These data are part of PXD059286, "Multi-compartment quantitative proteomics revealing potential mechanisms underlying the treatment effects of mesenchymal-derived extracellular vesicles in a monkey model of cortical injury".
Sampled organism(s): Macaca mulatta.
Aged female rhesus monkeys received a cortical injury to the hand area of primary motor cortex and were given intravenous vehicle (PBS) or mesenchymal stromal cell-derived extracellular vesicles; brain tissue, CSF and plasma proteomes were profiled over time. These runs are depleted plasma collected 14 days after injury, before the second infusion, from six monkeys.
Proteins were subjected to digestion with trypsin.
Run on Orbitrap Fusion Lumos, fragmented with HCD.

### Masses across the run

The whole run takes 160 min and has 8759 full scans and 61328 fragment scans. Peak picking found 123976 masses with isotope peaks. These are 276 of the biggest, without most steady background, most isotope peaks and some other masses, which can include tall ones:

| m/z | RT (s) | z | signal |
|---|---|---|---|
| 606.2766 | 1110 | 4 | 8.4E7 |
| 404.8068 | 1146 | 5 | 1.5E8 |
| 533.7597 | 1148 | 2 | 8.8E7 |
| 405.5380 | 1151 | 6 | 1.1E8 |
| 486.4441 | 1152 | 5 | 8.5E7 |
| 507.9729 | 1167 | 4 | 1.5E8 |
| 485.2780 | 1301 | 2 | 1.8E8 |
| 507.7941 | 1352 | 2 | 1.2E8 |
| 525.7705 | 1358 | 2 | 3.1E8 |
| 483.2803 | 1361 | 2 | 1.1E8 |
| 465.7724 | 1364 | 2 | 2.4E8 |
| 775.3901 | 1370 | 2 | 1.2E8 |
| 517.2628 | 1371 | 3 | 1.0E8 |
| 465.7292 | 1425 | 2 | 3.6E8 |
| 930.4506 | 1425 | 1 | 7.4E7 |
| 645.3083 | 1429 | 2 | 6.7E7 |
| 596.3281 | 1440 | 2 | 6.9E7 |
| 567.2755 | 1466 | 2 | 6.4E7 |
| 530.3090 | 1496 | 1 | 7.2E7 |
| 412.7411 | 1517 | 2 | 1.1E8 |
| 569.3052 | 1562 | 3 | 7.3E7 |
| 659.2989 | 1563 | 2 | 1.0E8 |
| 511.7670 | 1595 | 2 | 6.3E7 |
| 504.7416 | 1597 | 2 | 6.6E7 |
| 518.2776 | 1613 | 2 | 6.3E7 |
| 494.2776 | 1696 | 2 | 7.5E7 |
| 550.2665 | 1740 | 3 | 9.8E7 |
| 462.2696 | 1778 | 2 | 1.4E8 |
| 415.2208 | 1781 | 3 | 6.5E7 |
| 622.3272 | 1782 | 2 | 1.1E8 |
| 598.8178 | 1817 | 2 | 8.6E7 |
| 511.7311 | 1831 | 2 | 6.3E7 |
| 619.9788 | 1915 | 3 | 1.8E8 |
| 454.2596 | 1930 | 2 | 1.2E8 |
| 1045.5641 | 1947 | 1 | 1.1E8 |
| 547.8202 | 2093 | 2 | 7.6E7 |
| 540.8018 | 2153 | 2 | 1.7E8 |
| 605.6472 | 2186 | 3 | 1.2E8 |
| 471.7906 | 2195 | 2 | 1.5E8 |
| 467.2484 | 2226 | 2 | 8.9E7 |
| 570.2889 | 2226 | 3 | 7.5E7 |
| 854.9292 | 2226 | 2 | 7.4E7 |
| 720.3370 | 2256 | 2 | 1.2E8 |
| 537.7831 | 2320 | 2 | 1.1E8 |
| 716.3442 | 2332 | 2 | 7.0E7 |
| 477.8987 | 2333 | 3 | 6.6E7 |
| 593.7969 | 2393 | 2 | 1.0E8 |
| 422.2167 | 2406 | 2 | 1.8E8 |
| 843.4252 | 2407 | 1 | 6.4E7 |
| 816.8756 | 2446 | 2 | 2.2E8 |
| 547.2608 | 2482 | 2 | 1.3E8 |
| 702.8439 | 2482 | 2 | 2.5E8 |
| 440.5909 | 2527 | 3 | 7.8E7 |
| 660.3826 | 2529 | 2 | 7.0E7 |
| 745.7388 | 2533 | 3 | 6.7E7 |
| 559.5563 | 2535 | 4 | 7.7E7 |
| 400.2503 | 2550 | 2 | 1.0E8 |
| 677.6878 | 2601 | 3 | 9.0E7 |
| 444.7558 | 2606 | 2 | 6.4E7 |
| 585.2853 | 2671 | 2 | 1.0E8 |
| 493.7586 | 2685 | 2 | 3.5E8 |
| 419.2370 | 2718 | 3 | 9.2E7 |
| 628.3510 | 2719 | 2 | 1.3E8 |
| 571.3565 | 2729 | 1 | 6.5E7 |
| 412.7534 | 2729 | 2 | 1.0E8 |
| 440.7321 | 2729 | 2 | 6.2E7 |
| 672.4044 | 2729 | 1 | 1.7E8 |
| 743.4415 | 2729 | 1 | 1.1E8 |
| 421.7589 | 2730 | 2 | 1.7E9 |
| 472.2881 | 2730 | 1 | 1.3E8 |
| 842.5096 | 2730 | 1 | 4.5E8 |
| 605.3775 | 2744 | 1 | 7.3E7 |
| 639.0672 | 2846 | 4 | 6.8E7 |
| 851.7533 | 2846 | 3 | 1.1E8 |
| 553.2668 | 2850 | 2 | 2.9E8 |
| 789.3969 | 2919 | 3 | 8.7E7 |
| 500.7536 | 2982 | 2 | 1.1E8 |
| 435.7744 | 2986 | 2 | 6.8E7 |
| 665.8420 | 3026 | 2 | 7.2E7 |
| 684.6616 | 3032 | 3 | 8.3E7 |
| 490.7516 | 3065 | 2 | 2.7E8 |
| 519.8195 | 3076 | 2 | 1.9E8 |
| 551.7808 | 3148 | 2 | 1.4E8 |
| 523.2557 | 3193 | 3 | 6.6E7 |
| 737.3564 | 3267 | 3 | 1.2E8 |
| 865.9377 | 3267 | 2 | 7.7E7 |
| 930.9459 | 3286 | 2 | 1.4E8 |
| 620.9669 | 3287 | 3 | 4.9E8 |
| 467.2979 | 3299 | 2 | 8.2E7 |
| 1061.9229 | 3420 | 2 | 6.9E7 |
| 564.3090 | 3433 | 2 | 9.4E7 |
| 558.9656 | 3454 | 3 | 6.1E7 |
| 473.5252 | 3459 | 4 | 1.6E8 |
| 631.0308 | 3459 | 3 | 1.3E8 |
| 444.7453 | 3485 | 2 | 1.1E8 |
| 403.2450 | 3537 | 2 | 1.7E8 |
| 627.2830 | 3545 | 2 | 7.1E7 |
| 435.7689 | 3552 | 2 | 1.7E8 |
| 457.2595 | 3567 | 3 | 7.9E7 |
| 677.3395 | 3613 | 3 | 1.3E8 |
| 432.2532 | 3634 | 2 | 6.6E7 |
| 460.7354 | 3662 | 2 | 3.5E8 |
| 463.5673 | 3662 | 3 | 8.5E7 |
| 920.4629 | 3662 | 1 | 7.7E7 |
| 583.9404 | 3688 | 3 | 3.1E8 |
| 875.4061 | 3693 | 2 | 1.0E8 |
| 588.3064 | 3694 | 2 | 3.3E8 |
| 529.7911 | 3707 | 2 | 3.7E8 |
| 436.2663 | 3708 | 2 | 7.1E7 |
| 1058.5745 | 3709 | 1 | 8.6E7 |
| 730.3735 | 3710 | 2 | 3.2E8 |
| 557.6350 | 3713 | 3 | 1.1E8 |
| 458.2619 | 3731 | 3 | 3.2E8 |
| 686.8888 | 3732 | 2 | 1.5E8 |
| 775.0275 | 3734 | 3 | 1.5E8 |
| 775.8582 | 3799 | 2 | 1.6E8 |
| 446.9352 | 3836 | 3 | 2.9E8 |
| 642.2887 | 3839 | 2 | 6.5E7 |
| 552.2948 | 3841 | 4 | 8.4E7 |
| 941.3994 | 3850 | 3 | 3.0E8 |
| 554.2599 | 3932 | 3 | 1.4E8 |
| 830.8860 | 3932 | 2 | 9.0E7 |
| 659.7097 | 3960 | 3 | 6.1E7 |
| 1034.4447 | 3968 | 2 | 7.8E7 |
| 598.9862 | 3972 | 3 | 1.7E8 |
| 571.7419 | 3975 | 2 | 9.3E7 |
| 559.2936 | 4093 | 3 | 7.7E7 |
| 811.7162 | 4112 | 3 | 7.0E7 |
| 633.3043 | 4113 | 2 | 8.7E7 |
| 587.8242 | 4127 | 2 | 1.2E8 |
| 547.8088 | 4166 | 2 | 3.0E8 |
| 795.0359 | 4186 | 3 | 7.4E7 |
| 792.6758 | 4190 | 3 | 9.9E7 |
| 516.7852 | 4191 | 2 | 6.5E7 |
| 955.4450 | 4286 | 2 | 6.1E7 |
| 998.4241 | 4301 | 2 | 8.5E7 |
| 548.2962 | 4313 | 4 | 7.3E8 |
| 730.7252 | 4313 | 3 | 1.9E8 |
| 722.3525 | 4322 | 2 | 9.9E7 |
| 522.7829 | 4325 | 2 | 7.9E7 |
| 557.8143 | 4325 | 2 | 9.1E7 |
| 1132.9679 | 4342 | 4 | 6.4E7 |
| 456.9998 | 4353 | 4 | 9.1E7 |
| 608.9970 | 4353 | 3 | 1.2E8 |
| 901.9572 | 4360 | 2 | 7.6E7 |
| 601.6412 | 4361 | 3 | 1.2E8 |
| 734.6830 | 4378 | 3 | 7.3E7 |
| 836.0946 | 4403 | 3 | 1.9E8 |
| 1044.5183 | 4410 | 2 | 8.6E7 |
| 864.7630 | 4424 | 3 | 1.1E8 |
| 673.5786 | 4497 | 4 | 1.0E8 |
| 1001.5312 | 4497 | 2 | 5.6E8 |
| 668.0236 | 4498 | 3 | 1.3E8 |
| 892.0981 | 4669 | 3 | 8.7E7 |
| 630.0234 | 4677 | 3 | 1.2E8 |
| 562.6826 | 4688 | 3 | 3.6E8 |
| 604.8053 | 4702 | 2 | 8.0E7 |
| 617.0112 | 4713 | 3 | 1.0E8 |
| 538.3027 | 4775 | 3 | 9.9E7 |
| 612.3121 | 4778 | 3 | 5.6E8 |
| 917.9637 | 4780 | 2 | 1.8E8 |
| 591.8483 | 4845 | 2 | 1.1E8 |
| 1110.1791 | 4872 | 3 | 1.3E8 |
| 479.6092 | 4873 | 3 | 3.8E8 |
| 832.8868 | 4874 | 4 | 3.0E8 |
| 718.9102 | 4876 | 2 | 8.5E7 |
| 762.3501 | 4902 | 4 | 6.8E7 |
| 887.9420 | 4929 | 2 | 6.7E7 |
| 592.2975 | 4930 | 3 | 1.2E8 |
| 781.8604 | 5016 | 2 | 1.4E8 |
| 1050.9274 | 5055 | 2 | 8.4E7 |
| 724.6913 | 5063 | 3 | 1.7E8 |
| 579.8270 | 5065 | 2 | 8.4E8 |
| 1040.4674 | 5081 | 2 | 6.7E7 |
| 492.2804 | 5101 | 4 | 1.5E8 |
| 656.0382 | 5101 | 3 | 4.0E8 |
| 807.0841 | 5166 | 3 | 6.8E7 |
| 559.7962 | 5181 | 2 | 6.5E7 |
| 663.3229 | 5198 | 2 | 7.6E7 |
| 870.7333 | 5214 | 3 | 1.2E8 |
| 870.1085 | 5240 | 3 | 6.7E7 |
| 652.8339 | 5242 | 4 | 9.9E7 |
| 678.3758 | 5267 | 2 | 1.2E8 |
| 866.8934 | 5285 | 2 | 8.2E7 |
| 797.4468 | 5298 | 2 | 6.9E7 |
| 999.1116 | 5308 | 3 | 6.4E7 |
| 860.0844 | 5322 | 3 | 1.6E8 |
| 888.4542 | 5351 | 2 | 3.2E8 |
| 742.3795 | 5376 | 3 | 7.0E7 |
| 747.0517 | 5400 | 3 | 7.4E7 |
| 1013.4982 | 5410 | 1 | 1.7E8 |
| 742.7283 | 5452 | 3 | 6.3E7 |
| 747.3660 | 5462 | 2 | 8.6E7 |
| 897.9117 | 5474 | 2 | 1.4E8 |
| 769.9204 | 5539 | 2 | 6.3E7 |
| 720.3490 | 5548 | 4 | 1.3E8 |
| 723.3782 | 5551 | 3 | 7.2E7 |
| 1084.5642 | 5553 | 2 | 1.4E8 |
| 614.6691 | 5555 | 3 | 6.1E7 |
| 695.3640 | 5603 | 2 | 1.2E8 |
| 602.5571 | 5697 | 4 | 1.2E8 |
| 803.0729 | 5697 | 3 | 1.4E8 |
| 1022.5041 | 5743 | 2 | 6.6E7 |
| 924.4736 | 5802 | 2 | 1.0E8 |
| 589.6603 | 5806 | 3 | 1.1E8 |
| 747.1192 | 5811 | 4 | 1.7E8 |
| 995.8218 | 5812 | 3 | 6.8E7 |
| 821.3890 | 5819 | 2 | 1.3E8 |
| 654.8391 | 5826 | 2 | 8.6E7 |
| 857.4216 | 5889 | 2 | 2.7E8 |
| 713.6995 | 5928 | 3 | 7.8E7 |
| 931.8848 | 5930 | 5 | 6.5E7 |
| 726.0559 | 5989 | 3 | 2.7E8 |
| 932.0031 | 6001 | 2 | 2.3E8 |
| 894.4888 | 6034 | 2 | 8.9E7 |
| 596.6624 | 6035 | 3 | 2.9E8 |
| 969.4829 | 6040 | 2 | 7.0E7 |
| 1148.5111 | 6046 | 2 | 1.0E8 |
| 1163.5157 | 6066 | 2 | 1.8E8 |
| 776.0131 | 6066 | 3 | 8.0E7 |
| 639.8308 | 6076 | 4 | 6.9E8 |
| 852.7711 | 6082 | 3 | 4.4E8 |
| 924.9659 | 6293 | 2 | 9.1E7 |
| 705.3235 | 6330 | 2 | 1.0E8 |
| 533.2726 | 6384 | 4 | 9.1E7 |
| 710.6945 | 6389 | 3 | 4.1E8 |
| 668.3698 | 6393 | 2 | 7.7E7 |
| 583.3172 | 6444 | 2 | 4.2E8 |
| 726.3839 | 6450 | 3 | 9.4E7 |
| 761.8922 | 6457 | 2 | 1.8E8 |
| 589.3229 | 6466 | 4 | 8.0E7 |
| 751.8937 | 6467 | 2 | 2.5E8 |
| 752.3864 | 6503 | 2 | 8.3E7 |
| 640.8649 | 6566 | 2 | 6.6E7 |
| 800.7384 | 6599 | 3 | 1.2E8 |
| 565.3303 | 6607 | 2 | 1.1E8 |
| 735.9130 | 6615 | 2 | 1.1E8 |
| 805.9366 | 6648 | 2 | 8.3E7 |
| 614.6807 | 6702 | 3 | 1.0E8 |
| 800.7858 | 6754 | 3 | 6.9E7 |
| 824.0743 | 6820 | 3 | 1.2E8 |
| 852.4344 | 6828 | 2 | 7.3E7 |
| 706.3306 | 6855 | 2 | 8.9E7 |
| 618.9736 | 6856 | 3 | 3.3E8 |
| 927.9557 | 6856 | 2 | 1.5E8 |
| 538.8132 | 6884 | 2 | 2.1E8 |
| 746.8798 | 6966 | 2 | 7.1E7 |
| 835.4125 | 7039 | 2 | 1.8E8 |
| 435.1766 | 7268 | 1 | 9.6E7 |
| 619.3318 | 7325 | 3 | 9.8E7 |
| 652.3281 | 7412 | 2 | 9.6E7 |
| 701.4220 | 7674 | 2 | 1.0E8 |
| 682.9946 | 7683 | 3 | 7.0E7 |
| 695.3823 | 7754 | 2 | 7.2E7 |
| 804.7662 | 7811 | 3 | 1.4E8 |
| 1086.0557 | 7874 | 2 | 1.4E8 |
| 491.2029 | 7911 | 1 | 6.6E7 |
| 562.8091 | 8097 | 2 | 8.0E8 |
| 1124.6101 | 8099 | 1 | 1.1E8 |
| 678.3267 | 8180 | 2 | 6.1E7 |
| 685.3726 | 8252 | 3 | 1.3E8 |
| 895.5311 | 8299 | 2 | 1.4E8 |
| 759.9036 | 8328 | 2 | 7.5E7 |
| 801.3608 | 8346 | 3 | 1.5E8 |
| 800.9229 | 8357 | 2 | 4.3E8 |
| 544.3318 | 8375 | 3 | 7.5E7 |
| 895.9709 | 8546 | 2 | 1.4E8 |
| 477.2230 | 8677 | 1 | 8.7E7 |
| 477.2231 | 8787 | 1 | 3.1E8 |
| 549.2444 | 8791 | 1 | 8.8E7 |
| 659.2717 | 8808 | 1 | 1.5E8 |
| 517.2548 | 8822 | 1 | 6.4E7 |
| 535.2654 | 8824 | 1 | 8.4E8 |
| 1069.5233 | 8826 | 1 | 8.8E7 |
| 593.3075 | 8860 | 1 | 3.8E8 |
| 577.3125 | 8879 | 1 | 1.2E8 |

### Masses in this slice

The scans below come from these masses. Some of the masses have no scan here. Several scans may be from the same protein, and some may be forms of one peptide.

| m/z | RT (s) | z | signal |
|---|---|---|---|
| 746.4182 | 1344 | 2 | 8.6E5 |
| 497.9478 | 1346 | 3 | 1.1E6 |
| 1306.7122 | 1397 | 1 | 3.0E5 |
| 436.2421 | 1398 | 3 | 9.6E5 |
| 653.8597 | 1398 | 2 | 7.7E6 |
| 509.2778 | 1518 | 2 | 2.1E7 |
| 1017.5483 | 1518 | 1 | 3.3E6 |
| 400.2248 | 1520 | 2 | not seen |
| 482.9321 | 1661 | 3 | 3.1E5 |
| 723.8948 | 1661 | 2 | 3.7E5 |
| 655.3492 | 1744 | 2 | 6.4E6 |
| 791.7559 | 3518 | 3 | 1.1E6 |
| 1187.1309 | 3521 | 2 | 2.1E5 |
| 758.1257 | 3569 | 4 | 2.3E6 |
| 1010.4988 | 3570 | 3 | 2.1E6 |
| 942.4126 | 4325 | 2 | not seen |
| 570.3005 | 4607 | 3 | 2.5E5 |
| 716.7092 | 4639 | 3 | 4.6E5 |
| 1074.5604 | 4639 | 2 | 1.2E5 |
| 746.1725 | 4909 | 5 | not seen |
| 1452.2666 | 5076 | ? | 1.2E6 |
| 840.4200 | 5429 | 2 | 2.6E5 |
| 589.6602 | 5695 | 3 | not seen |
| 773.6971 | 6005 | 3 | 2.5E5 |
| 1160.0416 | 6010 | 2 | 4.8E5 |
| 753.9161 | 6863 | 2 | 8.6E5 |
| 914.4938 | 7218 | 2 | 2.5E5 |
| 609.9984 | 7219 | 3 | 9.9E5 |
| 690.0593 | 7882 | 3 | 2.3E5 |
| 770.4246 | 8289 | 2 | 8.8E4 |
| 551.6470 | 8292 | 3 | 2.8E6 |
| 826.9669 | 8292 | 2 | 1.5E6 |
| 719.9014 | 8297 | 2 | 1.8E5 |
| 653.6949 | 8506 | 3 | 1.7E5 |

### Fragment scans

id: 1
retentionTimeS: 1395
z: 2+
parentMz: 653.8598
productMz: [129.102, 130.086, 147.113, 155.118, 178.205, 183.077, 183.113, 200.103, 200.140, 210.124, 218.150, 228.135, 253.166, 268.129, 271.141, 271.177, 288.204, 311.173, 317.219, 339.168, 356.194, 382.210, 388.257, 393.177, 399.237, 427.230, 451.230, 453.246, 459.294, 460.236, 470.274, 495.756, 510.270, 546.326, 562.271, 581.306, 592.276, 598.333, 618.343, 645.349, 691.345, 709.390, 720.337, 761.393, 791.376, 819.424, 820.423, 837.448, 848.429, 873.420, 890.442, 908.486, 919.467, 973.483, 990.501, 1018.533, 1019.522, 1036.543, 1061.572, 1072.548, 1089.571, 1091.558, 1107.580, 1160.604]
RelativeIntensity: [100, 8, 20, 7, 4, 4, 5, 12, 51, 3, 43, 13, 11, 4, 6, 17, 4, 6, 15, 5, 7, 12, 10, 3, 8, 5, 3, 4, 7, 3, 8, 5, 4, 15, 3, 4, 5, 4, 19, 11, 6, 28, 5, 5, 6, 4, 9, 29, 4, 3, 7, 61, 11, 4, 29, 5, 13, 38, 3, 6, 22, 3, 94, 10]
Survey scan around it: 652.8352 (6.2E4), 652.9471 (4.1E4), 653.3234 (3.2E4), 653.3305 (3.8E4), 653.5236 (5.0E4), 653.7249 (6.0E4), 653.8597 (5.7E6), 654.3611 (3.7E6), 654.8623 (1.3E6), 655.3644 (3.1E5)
Candidates:
1. AKAQAQYSAAVAK, near certain, 99%
Protein: Inter-alpha-trypsin inhibitor heavy chain 4 (EGK_11564, G7ML30)
Assignments:
y1-H2O 129.102
y1-NH3 130.086
y1 147.113
b2-NH3 183.113
internal AQ 200.103
b2 200.140
y2 218.150
b3-H2O 253.166
internal AQA 271.141
b3 271.177
y3 317.219
b4-NH3 382.210
y4 388.257
internal YSAA 393.177
b4 399.237
b9-H2O^2 451.230
b5-NH3 453.246
y5 459.294
b9^2 460.236
b5 470.274
b10^2 495.756
y6 546.326
b6-NH3 581.306
b6 598.333
y12^2 618.343
precursor-NH3^2 645.349
y7 709.390
b7 761.393
y8-NH3 820.423
y8 837.448
b8 848.429
y9 908.486
b9 919.467
b10-NH3 973.483
b10 990.501
y10-H2O 1018.533
y10-NH3 1019.522
y10 1036.543
a11 1061.572
b11-NH3 1072.548
b11 1089.571
y11 1107.580
b12 1160.604

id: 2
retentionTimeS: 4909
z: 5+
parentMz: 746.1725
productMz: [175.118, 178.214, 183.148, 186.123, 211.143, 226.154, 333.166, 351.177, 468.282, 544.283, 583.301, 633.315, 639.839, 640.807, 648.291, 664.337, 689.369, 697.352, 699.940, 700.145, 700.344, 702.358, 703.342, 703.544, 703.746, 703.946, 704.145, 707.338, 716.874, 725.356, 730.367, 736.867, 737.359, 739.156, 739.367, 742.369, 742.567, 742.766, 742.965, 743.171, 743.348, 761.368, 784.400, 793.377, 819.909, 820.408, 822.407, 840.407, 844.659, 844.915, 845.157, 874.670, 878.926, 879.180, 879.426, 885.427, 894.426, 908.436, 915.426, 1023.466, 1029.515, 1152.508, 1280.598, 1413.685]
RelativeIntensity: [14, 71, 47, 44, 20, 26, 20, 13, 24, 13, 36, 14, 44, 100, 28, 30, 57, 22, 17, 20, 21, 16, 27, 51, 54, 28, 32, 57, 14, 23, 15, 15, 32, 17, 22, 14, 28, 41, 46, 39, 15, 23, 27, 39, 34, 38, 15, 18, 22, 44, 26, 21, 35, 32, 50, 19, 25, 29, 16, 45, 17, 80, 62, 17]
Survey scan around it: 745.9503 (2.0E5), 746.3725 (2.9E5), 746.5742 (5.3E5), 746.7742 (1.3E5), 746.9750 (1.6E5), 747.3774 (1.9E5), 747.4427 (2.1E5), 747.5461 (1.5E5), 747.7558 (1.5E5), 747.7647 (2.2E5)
Candidates:
1. NVHSGSTFFRYYLQGAKMPKPGLDHTEASFSPR via the M+1 peak, very likely, 90%
Protein: a variant or close relative of Inter-alpha-trypsin inhibitor heavy chain 4 (EGK_11564, G7ML30)
Assignments:
y1 175.118
a2 186.123
b3-H2O 333.166
b3 351.177
y17^3 633.315
y6 664.337
y31^5 703.342
y31^5 iso1 703.544
y31^5 iso2 703.746
y31^5 iso3 703.946
y13^2 707.338
precursor-H2O^5 742.369
precursor-NH3^5 742.567
precursor-NH3^5 iso1 742.766
precursor-NH3^5 iso2 742.965
precursor-NH3^5 iso3 743.171
y7 793.377
y15^2 819.909
y15^2 iso1 820.408
b15^2 879.426
y16^2 885.427
y8 894.426
y13 1413.685

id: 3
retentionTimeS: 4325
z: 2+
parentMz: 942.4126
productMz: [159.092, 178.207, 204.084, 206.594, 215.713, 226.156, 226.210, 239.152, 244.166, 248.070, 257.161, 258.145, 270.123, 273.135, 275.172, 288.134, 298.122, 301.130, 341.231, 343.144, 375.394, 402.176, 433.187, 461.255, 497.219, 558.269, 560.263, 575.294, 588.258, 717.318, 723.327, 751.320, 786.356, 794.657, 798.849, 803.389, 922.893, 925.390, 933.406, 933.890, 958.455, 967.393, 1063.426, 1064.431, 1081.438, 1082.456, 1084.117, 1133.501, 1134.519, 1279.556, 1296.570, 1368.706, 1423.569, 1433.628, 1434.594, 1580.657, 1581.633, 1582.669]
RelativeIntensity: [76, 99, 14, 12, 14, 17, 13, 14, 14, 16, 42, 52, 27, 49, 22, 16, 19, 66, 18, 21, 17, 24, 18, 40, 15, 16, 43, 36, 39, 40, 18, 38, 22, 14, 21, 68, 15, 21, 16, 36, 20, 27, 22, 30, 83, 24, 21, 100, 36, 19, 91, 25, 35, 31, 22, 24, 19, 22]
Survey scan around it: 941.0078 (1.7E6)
Candidates:
1. WTYHYSENPMNWQK, near certain, 99%
Protein: L-selectin (SELL, Q95198)
Assignments:
imm. W 159.092
y2-H2O 257.161
y2-NH3 258.145
b2-H2O 270.123
internal YH-CO 273.135
y2 275.172
b2 288.134
internal YH 301.130
internal NPM 343.144
internal TYH 402.176
b3-H2O 433.187
y3 461.255
y4-NH3 558.269
a4 560.263
y4 575.294
b4 588.258
y11^2 717.318
a5 723.327
b5 751.320
y6-NH3 786.356
y12^2 798.849
y6 803.389
precursor-H2O^2 933.406
b7 967.393
b8-H2O 1063.426
b8 1081.438
y9 1133.501
y10 1296.570
b11 1423.569
y11 1433.628

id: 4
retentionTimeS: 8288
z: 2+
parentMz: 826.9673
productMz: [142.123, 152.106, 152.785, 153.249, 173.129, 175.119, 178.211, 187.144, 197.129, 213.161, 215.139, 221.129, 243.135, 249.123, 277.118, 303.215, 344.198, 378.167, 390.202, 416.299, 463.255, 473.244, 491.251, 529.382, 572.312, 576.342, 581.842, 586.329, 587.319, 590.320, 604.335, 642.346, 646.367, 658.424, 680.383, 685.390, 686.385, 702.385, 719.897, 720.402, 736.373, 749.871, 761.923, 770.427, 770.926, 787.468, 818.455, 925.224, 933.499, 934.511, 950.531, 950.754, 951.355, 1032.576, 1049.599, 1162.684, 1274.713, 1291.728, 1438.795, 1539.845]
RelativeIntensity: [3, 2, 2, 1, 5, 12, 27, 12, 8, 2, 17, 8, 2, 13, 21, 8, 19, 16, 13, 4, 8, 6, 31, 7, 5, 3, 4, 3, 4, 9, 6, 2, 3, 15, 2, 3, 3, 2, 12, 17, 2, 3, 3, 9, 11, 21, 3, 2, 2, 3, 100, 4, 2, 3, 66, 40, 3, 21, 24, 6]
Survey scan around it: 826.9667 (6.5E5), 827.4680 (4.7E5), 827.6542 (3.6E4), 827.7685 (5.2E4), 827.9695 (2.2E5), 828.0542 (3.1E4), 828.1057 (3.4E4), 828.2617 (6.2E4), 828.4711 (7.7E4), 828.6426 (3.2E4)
Candidates:
1. ITFELVYEELLKR, near certain, 99%
Protein: Inter-alpha-trypsin inhibitor heavy chain 4 (EGK_11564, G7ML30)
Assignments:
y1 175.119
a2 187.144
b2-H2O 197.129
internal LV 213.161
b2 215.139
internal TF-CO 221.129
internal EL 243.135
internal TF 249.123
internal FE 277.118
y2 303.215
b3-H2O 344.198
internal TFE 378.167
internal FEL 390.202
y3 416.299
a4 463.255
b4-H2O 473.244
b4 491.251
y4 529.382
a5 576.342
y9^2 581.842
b5-H2O 586.329
b5 604.335
y10^2 646.367
y5 658.424
b6-H2O 685.390
y11^2 719.897
y11^2 iso1 720.402
y12^2 770.427
y12^2 iso1 770.926
y6 787.468
precursor-NH3^2 818.455
y7-NH3 933.499
y7 950.531
y8-NH3 1032.576
y8 1049.599
y9 1162.684
y10 1291.728
y11 1438.795
y12 1539.845

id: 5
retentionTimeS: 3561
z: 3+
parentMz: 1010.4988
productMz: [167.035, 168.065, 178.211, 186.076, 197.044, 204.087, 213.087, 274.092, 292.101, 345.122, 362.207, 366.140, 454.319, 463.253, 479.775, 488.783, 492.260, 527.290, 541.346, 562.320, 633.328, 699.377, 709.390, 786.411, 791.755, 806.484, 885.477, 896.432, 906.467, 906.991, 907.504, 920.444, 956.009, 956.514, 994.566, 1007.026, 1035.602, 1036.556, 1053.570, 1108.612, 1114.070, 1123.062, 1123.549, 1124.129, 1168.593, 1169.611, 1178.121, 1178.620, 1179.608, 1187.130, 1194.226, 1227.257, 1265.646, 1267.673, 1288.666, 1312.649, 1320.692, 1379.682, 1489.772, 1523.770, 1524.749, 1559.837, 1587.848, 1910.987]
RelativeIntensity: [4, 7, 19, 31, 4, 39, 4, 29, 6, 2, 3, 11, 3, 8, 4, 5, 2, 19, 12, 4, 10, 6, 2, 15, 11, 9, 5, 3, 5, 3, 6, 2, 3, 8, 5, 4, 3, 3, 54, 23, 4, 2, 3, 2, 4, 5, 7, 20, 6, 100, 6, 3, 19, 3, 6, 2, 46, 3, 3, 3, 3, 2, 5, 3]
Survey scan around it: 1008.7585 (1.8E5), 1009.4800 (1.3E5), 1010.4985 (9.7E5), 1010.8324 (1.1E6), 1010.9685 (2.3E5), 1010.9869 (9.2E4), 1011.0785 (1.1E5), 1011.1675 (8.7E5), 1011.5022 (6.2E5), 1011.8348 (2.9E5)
Candidates:
1. RLAISPPATSNPDPAVSHVTNTK plus O-linked sugar of composition HexNAc1Hex1NeuAc1 (+656.228 Da), site not determined, very likely, 90%
Protein: a variant or close relative of Inter-alpha-trypsin inhibitor heavy chain 4 (EGK_11564, G7ML30)
Assignments:
ox HexNAc-2H2O 168.065
ox HexNAc-H2O 186.076
ox HexNAc 204.087
internal PD 213.087
ox NeuAc-H2O 274.092
ox NeuAc 292.101
y3 362.207
ox HexHexNAc 366.140
b4 454.319
y4 463.253
b10-H2O^2 488.783
internal PAVSH 492.260
y10^2 527.290
b5 541.346
y5 562.320
y12^2 633.328
y6 699.377
y7 786.411
Y0^3 791.755
b8 806.484
y8 885.477
b18^2 906.467
b19^2 956.009
y9 956.514
b10 994.566
y10 1053.570
b11 1108.612
b22^2 1114.070
y11 1168.593
Y0^2 1187.130
y12 1265.646
Y1^2 1288.666
b13 1320.692
y13 1379.682
b16 1587.848

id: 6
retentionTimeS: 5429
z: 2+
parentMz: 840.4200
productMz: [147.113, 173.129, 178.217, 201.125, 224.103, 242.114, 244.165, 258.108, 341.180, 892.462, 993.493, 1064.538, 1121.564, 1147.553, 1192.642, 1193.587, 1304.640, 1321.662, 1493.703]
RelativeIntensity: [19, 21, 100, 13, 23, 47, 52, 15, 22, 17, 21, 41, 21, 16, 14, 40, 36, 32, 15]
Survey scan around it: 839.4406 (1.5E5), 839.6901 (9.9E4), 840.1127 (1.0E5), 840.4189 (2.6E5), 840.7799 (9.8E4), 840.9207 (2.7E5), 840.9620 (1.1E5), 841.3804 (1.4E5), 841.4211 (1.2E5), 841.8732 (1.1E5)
Candidates:
1. ASTVQEATFQMELPK, near certain, 99%
Protein: Inter-alpha-trypsin inhibitor heavy chain 4 (EGK_11564, G7ML30)
Assignments:
y1 147.113
internal TV-CO 173.129
internal TV 201.125
b3-H2O 242.114
y2 244.165
internal QE 258.108
b4-H2O 341.180
y7 892.462
y8 993.493
y9 1064.538
y10 1193.587
y11-NH3 1304.640
y11 1321.662

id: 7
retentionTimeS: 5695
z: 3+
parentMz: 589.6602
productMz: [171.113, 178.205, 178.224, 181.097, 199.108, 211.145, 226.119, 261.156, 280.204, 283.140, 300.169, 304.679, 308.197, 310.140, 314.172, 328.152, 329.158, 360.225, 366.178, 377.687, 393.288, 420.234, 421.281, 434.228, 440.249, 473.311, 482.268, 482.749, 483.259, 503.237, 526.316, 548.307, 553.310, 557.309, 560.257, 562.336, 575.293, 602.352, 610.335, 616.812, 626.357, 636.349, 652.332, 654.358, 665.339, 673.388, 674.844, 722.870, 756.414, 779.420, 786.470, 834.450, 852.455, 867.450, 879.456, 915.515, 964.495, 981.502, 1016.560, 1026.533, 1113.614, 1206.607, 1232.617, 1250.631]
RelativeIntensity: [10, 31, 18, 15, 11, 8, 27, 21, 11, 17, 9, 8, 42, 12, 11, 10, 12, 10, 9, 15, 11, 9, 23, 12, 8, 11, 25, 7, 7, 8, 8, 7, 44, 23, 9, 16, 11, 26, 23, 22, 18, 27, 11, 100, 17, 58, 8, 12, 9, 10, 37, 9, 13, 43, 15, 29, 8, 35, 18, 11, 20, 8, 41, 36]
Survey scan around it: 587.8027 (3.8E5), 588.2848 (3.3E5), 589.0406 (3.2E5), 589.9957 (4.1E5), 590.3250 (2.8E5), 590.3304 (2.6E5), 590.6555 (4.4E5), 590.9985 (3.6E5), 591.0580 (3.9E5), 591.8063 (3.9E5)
Candidates: unidentified

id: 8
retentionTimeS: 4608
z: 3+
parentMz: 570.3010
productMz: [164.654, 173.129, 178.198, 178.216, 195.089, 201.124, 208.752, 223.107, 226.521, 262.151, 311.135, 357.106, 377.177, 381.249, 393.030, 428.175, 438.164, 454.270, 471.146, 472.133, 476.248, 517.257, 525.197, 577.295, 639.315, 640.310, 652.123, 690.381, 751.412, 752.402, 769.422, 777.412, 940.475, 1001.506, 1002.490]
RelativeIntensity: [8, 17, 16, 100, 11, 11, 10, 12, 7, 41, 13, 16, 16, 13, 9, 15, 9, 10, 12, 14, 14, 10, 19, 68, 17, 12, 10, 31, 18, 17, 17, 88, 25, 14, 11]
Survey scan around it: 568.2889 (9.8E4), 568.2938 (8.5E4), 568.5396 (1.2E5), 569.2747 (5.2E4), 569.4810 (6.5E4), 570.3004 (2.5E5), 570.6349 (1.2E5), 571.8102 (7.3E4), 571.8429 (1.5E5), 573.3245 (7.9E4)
Candidates:
1. QKNGIDIYSLTVDSR, near certain, 99%
Protein: Inter-alpha-trypsin inhibitor heavy chain 4 (EGK_11564, G7ML30)
Assignments:
internal SL-CO 173.129
internal SL 201.124
y2 262.151
y3 377.177
y4 476.248
y5 577.295
b6-NH3 639.315
y6 690.381
b7-H2O 751.412
b7-NH3 752.402
b7 769.422
y7 777.412
y8 940.475
b9-H2O 1001.506
b9-NH3 1002.490

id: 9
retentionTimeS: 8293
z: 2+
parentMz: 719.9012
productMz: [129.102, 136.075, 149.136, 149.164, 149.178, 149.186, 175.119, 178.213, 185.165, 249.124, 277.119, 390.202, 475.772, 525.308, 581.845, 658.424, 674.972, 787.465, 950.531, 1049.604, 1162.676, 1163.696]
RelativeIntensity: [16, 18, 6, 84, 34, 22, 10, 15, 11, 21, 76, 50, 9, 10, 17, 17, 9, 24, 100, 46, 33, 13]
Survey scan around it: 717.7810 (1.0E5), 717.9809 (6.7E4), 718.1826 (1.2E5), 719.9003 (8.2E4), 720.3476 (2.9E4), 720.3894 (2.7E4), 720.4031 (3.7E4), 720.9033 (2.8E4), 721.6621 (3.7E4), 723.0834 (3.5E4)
Relative to scan 4, the neutral mass is about 214.13 Da lighter. Shared peaks include scan 4's y1, y5, y6, y7, y8, y9 and y9^2. Shifted by that mass: scan 4's b4 to 277.119 (b2 here), b5 to 390.202 (b3 here).
Candidates:
1. FELVYEELLKR, near certain, 99%
Protein: Inter-alpha-trypsin inhibitor heavy chain 4 (EGK_11564, G7ML30)
Assignments:
imm. Y 136.075
y1 175.119
a2 249.124
b2 277.119
b3 390.202
y7^2 475.772
y8^2 525.308
y9^2 581.845
y5 658.424
y6 787.465
y7 950.531
y8 1049.604
y9 1162.676

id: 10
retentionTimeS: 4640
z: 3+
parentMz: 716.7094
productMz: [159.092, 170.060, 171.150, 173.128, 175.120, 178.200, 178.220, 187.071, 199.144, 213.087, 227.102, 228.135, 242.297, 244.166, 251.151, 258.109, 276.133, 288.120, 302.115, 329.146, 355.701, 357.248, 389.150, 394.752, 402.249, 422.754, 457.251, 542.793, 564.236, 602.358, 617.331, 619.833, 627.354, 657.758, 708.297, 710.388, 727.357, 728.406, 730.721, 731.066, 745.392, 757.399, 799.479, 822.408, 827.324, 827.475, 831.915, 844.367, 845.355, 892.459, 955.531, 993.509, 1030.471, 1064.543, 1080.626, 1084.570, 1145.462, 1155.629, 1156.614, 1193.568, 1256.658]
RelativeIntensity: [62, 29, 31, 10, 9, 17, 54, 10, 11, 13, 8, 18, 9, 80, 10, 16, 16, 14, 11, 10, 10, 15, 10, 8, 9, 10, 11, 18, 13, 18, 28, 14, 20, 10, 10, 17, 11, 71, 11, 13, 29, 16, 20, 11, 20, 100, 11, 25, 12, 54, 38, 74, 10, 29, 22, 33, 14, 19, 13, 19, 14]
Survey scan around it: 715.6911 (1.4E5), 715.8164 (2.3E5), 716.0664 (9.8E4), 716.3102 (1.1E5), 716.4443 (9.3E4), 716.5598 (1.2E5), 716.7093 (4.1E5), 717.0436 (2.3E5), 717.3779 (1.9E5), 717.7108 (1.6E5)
Against scan 6, the neutral mass is about 468.28 Da heavier. Recurring here: that scan's y2, y7, y8 and y9.
Candidates:
1. VVNRASTVQEATFQMELPK, near certain, 99%
Protein: Inter-alpha-trypsin inhibitor heavy chain 4 (EGK_11564, G7ML30)
Assignments:
a2 171.150
b2 199.144
internal VQ 228.135
y2 244.166
internal QE 258.109
internal FQ 276.133
internal QEA 329.146
b7-H2O^2 355.701
y3 357.248
internal QME 389.150
b10^2 542.793
y5 617.331
b12-H2O^2 619.833
b6 627.354
b7-H2O 710.388
b7 728.406
y6 745.392
b14-H2O^2 757.399
a8 799.479
b8 827.475
b15^2 831.915
y7 892.459
b9 955.531
y8 993.509
y9 1064.543
b10 1084.570
b12 1256.658

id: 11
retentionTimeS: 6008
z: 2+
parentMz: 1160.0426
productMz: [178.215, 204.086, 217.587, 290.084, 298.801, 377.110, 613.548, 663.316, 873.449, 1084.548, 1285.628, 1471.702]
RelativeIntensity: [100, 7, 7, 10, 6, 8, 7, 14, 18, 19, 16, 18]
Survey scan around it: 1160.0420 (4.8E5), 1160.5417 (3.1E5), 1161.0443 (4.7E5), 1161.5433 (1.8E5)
Candidates:
1. TIC[Carbamidomethyl]ESSGIWSNPNPIC[Carbamidomethyl]QKLD, very likely, 90%
Protein: L-selectin (SELL, Q95198)
Assignments:
y5 663.316
y7 873.449
y9 1084.548
y11 1285.628
y12 1471.702

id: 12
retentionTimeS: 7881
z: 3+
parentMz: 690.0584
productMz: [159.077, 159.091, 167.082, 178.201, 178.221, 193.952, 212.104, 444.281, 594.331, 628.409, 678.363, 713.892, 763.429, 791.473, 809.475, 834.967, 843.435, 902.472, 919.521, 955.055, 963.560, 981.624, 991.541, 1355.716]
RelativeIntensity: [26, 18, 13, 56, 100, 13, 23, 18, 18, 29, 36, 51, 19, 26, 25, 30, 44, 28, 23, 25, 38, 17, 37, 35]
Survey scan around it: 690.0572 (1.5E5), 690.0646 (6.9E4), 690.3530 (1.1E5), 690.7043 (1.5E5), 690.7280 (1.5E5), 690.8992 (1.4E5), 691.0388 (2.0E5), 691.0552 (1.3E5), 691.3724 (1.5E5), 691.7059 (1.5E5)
Candidates: no reliable match

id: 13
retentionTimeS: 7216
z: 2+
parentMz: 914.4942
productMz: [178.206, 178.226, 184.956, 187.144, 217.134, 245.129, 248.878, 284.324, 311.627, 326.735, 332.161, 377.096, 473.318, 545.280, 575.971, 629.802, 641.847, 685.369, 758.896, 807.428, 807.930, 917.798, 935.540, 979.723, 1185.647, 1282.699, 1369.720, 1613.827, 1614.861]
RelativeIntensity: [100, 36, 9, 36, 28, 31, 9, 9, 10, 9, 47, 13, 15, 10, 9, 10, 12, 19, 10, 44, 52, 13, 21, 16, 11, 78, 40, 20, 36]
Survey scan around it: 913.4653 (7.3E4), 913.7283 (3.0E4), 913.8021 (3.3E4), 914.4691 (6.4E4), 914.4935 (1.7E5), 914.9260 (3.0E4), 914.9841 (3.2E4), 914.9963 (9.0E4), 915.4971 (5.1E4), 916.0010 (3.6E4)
Candidates:
1. TLPFSPSYYWIGIRK, near certain, 99%
Protein: L-selectin (SELL, Q95198)
Assignments:
a2 187.144
internal PF-CO 217.134
internal PF 245.129
internal PFS 332.161
y4 473.318
y10^2 641.847
y11^2 685.369
y12^2 758.896
y13^2 807.428
y13^2 iso1 807.930
y7 935.540
y9 1185.647
y10 1282.699
y11 1369.720
y13 1613.827

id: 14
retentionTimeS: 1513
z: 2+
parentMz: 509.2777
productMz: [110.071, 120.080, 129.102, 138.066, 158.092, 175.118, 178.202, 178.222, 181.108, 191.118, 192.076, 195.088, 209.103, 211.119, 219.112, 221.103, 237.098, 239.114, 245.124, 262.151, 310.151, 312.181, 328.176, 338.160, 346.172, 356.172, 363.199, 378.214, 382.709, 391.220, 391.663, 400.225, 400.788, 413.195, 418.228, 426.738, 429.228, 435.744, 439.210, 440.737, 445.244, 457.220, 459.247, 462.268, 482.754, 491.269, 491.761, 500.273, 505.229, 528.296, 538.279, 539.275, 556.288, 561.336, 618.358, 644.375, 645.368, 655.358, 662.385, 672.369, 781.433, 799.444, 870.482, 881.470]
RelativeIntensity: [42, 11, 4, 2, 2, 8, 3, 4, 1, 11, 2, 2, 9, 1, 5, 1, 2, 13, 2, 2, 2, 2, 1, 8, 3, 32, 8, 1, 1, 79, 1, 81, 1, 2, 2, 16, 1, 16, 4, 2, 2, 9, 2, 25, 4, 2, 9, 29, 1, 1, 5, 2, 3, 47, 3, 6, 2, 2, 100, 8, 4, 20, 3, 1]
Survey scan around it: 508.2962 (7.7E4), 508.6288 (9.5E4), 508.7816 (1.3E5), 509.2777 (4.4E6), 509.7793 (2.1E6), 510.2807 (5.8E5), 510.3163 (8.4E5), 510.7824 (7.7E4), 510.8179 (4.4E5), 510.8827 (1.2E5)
Candidates:
1. FAHTVVTSR, near certain, 99%
Protein: Inter-alpha-trypsin inhibitor heavy chain 4 (EGK_11564, G7ML30)
Assignments:
imm. H 110.071
imm. F 120.080
y1-NH3 158.092
y1 175.118
internal AH-CO 181.108
a2 191.118
internal AH 209.103
internal HT-CO 211.119
b2 219.112
internal HT-H2O 221.103
internal HT 239.114
y2-NH3 245.124
y2 262.151
internal AHT 310.151
b3-H2O 338.160
y3-NH3 346.172
b3 356.172
y3 363.199
y7-H2O^2 391.220
y7^2 400.225
y8-H2O^2 426.738
a4 429.228
y8^2 435.744
b4-H2O 439.210
y4-NH3 445.244
b4 457.220
y4 462.268
precursor-H2O^2 500.273
a5 528.296
b5-H2O 538.279
b5 556.288
y5 561.336
y6-H2O 644.375
b6 655.358
y6 662.385
y7-H2O 781.433
y7 799.444
y8 870.482

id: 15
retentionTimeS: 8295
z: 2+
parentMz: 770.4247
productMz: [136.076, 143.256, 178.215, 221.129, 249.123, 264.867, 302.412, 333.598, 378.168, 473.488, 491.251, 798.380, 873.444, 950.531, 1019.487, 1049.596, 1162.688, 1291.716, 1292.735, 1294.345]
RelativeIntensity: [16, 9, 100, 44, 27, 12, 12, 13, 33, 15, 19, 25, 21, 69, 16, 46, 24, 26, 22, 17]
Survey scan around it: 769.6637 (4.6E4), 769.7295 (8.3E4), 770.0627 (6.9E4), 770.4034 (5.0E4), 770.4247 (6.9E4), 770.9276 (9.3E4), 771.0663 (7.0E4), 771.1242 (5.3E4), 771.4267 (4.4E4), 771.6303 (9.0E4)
Compared with scan 9, this peptide measures about 101.05 Da heavier. The peaks in common include scan 9's y7, y8 and y9. Shifted by that mass: that scan's b2 to 378.168 (b3 here), b3 to 491.251 (b4 here).
Candidates:
1. TFELVYEELLKR, very likely, 90%
Protein: Inter-alpha-trypsin inhibitor heavy chain 4 (EGK_11564, G7ML30)
Assignments:
imm. Y 136.076
a2 221.129
b2 249.123
b3 378.168
b4 491.251
y7 950.531
y8 1049.596
y9 1162.688
y10 1291.716

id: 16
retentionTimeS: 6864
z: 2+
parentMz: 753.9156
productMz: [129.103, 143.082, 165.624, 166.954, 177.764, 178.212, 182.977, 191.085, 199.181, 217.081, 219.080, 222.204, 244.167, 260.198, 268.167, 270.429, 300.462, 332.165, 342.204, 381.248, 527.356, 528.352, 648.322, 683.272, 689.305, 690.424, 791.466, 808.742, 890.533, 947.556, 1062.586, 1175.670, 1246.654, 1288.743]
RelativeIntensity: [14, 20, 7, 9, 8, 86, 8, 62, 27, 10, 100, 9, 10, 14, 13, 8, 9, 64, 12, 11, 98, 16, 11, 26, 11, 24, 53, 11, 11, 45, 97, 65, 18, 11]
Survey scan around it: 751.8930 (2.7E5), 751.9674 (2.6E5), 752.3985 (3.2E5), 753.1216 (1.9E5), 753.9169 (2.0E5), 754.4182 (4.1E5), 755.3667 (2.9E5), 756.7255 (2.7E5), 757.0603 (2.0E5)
Candidates:
1. SMIIDGVTYPGIIK, near certain, 99%
Protein: Inter-alpha-trypsin inhibitor heavy chain 4 (EGK_11564, G7ML30)
Assignments:
y1-H2O 129.103
a2 191.085
b2 219.080
y2 260.198
internal PGI 268.167
b3 332.165
internal IID 342.204
internal PGII 381.248
y5 527.356
y6 690.424
y7 791.466
y8 890.533
y9 947.556
y10 1062.586
y11 1175.670
y12 1288.743

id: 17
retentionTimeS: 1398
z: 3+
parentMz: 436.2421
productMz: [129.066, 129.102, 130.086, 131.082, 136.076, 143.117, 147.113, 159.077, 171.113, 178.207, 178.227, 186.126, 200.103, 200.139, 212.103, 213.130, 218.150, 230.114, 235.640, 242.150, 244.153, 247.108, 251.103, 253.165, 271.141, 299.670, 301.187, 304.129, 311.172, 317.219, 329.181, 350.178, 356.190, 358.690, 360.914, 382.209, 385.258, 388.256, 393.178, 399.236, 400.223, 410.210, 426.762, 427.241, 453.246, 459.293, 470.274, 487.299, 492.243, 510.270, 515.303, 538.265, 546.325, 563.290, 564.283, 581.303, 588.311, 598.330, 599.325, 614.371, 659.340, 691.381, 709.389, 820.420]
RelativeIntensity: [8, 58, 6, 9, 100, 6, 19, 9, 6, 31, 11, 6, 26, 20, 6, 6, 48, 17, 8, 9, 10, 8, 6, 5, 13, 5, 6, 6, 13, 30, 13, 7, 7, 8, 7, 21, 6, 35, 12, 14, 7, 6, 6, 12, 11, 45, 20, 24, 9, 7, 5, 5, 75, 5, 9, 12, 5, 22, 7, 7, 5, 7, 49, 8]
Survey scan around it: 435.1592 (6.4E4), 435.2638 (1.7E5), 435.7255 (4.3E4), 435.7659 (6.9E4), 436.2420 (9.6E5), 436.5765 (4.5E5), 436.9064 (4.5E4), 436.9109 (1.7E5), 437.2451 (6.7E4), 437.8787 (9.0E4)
Same neutral mass as scan 1, in a different charge state and at about the same time. The peaks in common include that scan's b6, y1, y2, y3, y4, y5, y6 and y7.
Candidates:
1. AKAQAQYSAAVAK, near certain, 99%
Protein: Inter-alpha-trypsin inhibitor heavy chain 4 (EGK_11564, G7ML30)
Assignments:
y1-H2O 129.102
y1-NH3 130.086
internal SA-CO 131.082
imm. Y 136.076
internal AV-CO 143.117
y1 147.113
internal SA 159.077
internal AV 171.113
internal AQ 200.103
b2 200.139
internal SAA-H2O 212.103
y2 218.150
internal SAA 230.114
b5^2 235.640
internal AAV 242.150
internal YS 251.103
b3-H2O 253.165
internal AQA 271.141
b6^2 299.670
y3 317.219
internal SAAV 329.181
b4-NH3 382.209
y4 388.256
internal YSAA 393.178
b4 399.236
b5-NH3 453.246
y5 459.293
b5 470.274
y6 546.325
b6-NH3 581.303
b6 598.330
y7-H2O 691.381
y7 709.389
y8-NH3 820.420

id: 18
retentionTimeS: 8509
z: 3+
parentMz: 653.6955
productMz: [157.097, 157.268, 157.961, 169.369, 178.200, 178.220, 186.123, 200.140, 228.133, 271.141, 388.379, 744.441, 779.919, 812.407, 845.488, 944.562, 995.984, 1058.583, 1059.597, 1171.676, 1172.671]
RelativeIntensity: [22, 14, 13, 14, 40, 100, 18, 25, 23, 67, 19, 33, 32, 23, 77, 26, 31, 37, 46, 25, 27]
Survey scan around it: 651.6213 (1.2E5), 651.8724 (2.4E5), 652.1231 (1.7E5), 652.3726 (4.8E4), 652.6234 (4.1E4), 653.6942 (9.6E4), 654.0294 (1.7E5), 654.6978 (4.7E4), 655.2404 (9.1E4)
Candidates:
1. GVNLQEFLNVTSIHLFK, very likely, 90%
Protein: Coagulation factor XIII A chain (F13A1, F7D3L5)
Assignments:
b2 157.097
internal NL-CO 200.140
internal NL 228.133
b3 271.141
y6 744.441
y13-NH3^2 779.919
y7 845.488
y8 944.562
y9 1058.583
y10 1171.676
y10 iso1 1172.671

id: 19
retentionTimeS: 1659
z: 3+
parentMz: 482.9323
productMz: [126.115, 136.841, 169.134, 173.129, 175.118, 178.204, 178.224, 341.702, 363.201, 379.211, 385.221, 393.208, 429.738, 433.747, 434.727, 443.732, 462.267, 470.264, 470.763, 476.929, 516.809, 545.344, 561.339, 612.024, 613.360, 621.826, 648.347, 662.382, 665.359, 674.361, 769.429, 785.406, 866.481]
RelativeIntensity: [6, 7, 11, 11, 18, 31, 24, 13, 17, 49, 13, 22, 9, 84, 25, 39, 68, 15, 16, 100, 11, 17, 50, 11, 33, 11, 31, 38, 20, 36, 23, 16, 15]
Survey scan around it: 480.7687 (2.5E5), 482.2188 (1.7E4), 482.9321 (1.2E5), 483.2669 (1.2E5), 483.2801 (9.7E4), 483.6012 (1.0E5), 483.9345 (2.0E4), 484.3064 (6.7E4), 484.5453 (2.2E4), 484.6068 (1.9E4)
Relative to scan 14, the neutral mass is about 429.23 Da heavier. The peaks in common include that scan's y1, y3, y4, y5 and y6. Moved by the same mass: scan 14's b2 to 648.347 (b6 here), b3 to 785.406 (b7 here).
Candidates:
1. VSSRFAHTVVTSR, near certain, 99%
Protein: Inter-alpha-trypsin inhibitor heavy chain 4 (EGK_11564, G7ML30)
Assignments:
y1 175.118
y3 363.201
b7^2 393.208
b8-H2O^2 434.727
b8^2 443.732
y4 462.267
precursor-H2O^3 476.929
y5 561.339
b6 648.347
y6 662.382
y12-H2O^2 665.359
y12^2 674.361
b7 785.406

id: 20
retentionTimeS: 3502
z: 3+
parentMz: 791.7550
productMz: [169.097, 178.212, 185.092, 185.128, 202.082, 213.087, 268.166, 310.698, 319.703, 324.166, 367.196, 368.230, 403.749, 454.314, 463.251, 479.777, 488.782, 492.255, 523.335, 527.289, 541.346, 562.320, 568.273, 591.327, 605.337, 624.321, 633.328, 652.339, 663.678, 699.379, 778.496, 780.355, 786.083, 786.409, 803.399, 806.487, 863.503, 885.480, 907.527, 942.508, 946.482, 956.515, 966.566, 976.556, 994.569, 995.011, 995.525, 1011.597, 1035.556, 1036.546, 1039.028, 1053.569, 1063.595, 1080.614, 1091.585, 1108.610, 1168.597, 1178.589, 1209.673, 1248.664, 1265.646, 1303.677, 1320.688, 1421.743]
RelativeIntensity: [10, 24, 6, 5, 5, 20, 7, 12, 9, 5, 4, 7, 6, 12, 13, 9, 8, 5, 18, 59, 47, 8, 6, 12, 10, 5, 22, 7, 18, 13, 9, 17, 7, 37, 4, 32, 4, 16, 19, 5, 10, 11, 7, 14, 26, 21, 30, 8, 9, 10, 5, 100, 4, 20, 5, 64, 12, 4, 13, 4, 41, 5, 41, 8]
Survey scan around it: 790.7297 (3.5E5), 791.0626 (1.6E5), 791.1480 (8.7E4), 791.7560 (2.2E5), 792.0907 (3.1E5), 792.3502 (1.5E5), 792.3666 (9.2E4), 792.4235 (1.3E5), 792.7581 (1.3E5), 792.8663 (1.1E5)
Candidates:
1. RLAISPPATSNPDPAVSHVTNTK, near certain, 99%
Protein: a variant or close relative of Inter-alpha-trypsin inhibitor heavy chain 4 (EGK_11564, G7ML30)
Assignments:
internal PA 169.097
internal SP 185.092
internal LA 185.128
internal SN 202.082
internal PD 213.087
internal PAV 268.166
b6-H2O^2 310.698
b6^2 319.703
internal VSH 324.166
internal PPAT 367.196
b7^2 368.230
b8^2 403.749
b4 454.314
y4 463.251
b10-H2O^2 488.782
internal PAVSH 492.255
b5-H2O 523.335
y10^2 527.289
b5 541.346
y5 562.320
internal PPATSN 568.273
internal PAVSHV 591.327
y12-H2O^2 624.321
y12^2 633.328
b13-NH3^2 652.339
y6 699.379
a8 778.496
precursor-NH3^3 786.083
y7 786.409
b8 806.487
y8 885.480
y9 956.515
b10-H2O 976.556
b10 994.569
y10-H2O 1035.556
y10-NH3 1036.546
y10 1053.569
a11 1080.614
b11-NH3 1091.585
b11 1108.610
y11 1168.597
y12 1265.646
b13 1320.688

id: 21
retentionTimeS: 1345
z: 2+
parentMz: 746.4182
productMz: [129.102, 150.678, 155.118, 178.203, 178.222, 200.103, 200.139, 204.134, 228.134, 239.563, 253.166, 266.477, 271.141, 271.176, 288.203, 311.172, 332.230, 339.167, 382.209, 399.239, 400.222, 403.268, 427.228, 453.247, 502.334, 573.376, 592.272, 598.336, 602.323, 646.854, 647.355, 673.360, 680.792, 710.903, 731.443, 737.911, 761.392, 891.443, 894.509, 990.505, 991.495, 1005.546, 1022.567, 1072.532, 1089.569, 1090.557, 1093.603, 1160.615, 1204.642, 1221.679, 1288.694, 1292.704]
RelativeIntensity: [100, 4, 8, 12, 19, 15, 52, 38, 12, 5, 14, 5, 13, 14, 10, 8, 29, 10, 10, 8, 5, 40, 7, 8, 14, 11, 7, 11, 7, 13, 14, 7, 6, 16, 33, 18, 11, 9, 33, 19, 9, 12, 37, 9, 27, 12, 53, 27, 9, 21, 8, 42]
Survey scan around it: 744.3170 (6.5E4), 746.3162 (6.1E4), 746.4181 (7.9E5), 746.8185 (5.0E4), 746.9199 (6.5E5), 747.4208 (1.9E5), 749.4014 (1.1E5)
Compared with scan 1, this peptide measures about 185.12 Da heavier. Shared peaks include that scan's b2, b3, b4, b6, b7, b10, b11 and b12. Moved by the same mass: scan 1's y1 to 332.230 (y3 here), y2 to 403.268 (y4 here), y3 to 502.334 (y5 here), y4 to 573.376 (y6 here), y6 to 731.443 (y8 here).
Candidates:
1. AKAQAQYSAAVAKGK, near certain, 99%
Protein: Inter-alpha-trypsin inhibitor heavy chain 4 (EGK_11564, G7ML30)
Assignments:
y1-H2O 129.102
internal AQ 200.103
b2 200.139
y2 204.134
b3-H2O 253.166
internal AQA 271.141
b3 271.176
y3 332.230
b4-NH3 382.209
b4 399.239
y4 403.268
b5-NH3 453.247
y5 502.334
y6 573.376
b6 598.336
y12-H2O^2 602.323
y13^2 646.854
y13^2 iso1 647.355
b14^2 673.360
y14^2 710.903
y8 731.443
precursor-NH3^2 737.911
b7 761.392
y9 894.509
b10 990.505
y10-NH3 1005.546
y10 1022.567
b11-NH3 1072.532
b11 1089.569
y11 1093.603
b12 1160.615
y12-NH3 1204.642
y12 1221.679
b13 1288.694
y13 1292.704

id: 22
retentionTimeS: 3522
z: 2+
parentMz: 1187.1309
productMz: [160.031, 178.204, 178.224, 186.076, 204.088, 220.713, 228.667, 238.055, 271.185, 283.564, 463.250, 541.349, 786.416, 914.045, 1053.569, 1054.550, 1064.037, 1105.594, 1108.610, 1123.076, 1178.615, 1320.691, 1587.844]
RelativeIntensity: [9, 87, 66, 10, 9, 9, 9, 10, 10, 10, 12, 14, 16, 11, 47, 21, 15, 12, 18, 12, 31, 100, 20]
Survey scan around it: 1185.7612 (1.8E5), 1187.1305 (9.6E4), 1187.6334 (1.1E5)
The same neutral mass as scan 20, in a different charge state and at about the same time. Recurring here: that scan's b5, b11, b13, y4, y7 and y10.
Candidates:
1. RLAISPPATSNPDPAVSHVTNTK, toss-up, 60%
2. other, toss-up, 40%
Protein: a variant or close relative of Inter-alpha-trypsin inhibitor heavy chain 4 (EGK_11564, G7ML30), if the peptide is right
Assignments:
y4 463.250
b5 541.349
y7 786.416
y10 1053.569
b21-H2O^2 1054.550
b11 1108.610
precursor-NH3^2 1178.615
b13 1320.691
b16 1587.844

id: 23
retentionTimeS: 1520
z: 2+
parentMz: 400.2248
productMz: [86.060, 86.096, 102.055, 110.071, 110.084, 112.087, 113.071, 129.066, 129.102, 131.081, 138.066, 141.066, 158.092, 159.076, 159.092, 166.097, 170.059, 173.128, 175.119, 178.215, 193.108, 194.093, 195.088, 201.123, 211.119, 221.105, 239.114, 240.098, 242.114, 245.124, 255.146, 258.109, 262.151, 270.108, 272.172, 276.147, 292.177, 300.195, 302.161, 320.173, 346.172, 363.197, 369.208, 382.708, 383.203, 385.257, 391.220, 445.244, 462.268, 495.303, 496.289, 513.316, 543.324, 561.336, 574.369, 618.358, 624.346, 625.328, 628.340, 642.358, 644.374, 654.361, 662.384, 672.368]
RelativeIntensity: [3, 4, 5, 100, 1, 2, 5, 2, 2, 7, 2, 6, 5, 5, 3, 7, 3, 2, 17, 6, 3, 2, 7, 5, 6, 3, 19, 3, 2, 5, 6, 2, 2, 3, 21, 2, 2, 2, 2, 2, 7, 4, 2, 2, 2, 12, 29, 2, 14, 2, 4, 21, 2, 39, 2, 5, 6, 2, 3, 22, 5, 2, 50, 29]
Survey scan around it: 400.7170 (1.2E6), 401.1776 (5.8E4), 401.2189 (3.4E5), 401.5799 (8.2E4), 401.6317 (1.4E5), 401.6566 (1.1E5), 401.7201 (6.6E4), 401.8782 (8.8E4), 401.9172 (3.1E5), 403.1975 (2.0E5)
Relative to scan 14, this peptide measures about 218.11 Da lighter. Recurring here: that scan's y1, y2, y3, y4, y5 and y6. Shifted by that mass: scan 14's b4 to 239.114 (b2 here).
Candidates:
1. HTVVTSR, near certain, 99%
Protein: Inter-alpha-trypsin inhibitor heavy chain 4 (EGK_11564, G7ML30)
Assignments:
imm. H 110.071
imm. R-NH3 112.087
y1-NH3 158.092
internal TV-CO 173.128
y1 175.119
internal TV 201.123
a2 211.119
b2-H2O 221.105
b2 239.114
y2-NH3 245.124
y2 262.151
internal TVV 300.195
b3-H2O 320.173
y3-NH3 346.172
y3 363.197
precursor-H2O^2 391.220
y4-NH3 445.244
y4 462.268
y5-H2O 543.324
y5 561.336
b6 625.328
y6-H2O 644.374
y6 662.384

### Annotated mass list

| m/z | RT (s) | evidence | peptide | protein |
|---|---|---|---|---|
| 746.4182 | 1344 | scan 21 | AKAQAQYSAAVAKGK | Inter-alpha-trypsin inhibitor heavy chain 4 (G7ML30) |
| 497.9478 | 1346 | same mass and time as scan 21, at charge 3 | AKAQAQYSAAVAKGK | Inter-alpha-trypsin inhibitor heavy chain 4 (G7ML30) |
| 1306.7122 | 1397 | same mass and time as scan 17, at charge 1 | AKAQAQYSAAVAK | Inter-alpha-trypsin inhibitor heavy chain 4 (G7ML30) |
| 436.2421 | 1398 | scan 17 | AKAQAQYSAAVAK | Inter-alpha-trypsin inhibitor heavy chain 4 (G7ML30) |
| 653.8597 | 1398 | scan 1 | AKAQAQYSAAVAK | Inter-alpha-trypsin inhibitor heavy chain 4 (G7ML30) |
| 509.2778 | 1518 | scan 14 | FAHTVVTSR | Inter-alpha-trypsin inhibitor heavy chain 4 (G7ML30) |
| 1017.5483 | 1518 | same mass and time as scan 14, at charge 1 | FAHTVVTSR | Inter-alpha-trypsin inhibitor heavy chain 4 (G7ML30) |
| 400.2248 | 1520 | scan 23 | HTVVTSR | Inter-alpha-trypsin inhibitor heavy chain 4 (G7ML30) |
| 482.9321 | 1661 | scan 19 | VSSRFAHTVVTSR | Inter-alpha-trypsin inhibitor heavy chain 4 (G7ML30) |
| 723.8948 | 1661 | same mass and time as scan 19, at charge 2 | VSSRFAHTVVTSR | Inter-alpha-trypsin inhibitor heavy chain 4 (G7ML30) |
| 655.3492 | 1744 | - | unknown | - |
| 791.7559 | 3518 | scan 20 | RLAISPPATSNPDPAVSHVTNTK | a variant or close relative of Inter-alpha-trypsin inhibitor heavy chain 4 (G7ML30) |
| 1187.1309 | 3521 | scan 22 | RLAISPPATSNPDPAVSHVTNTK (uncertain) | a variant or close relative of Inter-alpha-trypsin inhibitor heavy chain 4 (G7ML30), if the peptide is right |
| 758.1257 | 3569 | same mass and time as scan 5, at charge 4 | RLAISPPATSNPDPAVSHVTNTK with O-linked sugar of composition HexNAc1Hex1NeuAc1 (+656.228 Da); the site is not settled | a variant or close relative of Inter-alpha-trypsin inhibitor heavy chain 4 (G7ML30) |
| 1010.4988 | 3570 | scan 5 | RLAISPPATSNPDPAVSHVTNTK, carrying O-linked sugar of composition HexNAc1Hex1NeuAc1 (+656.228 Da) at an undetermined site | a variant or close relative of Inter-alpha-trypsin inhibitor heavy chain 4 (G7ML30) |
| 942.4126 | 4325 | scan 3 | WTYHYSENPMNWQK | SELL |
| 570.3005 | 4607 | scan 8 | QKNGIDIYSLTVDSR | Inter-alpha-trypsin inhibitor heavy chain 4 (G7ML30) |
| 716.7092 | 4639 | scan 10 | VVNRASTVQEATFQMELPK | Inter-alpha-trypsin inhibitor heavy chain 4 (G7ML30) |
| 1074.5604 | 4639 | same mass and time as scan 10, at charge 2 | VVNRASTVQEATFQMELPK | Inter-alpha-trypsin inhibitor heavy chain 4 (G7ML30) |
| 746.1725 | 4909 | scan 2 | NVHSGSTFFRYYLQGAKMPKPGLDHTEASFSPR via the M+1 peak | a variant or close relative of Inter-alpha-trypsin inhibitor heavy chain 4 (G7ML30) |
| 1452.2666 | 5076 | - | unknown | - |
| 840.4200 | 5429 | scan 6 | ASTVQEATFQMELPK | Inter-alpha-trypsin inhibitor heavy chain 4 (G7ML30) |
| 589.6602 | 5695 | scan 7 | unknown | - |
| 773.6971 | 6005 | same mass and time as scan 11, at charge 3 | TIC[Carbamidomethyl]ESSGIWSNPNPIC[Carbamidomethyl]QKLD | SELL |
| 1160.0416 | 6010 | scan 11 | TIC[Carbamidomethyl]ESSGIWSNPNPIC[Carbamidomethyl]QKLD | SELL |
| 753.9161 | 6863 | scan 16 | SMIIDGVTYPGIIK | Inter-alpha-trypsin inhibitor heavy chain 4 (G7ML30) |
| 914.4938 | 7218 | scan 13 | TLPFSPSYYWIGIRK | SELL |
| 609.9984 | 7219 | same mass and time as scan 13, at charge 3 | TLPFSPSYYWIGIRK | SELL |
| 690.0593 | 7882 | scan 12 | unknown | - |
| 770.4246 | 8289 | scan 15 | TFELVYEELLKR | Inter-alpha-trypsin inhibitor heavy chain 4 (G7ML30) |
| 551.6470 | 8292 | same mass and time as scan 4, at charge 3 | ITFELVYEELLKR | Inter-alpha-trypsin inhibitor heavy chain 4 (G7ML30) |
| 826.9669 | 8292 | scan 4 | ITFELVYEELLKR | Inter-alpha-trypsin inhibitor heavy chain 4 (G7ML30) |
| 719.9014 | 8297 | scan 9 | FELVYEELLKR | Inter-alpha-trypsin inhibitor heavy chain 4 (G7ML30) |
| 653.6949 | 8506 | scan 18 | GVNLQEFLNVTSIHLFK | F13A1 |

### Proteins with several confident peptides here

- Scans 1, 2, 4, 5, 6, 8, 9, 10, 14, 15, 16, 17, 19, 20, 21 and 23: 14 peptides of Inter-alpha-trypsin inhibitor heavy chain 4 (EGK_11564, G7ML30) or of its close relatives. Scan 22 may belong here too.
- Scans 3, 11 and 13: 3 peptides of L-selectin (SELL, Q95198). These scans cover residues 39-52, 79-93 and 301-320 of its 372 residues.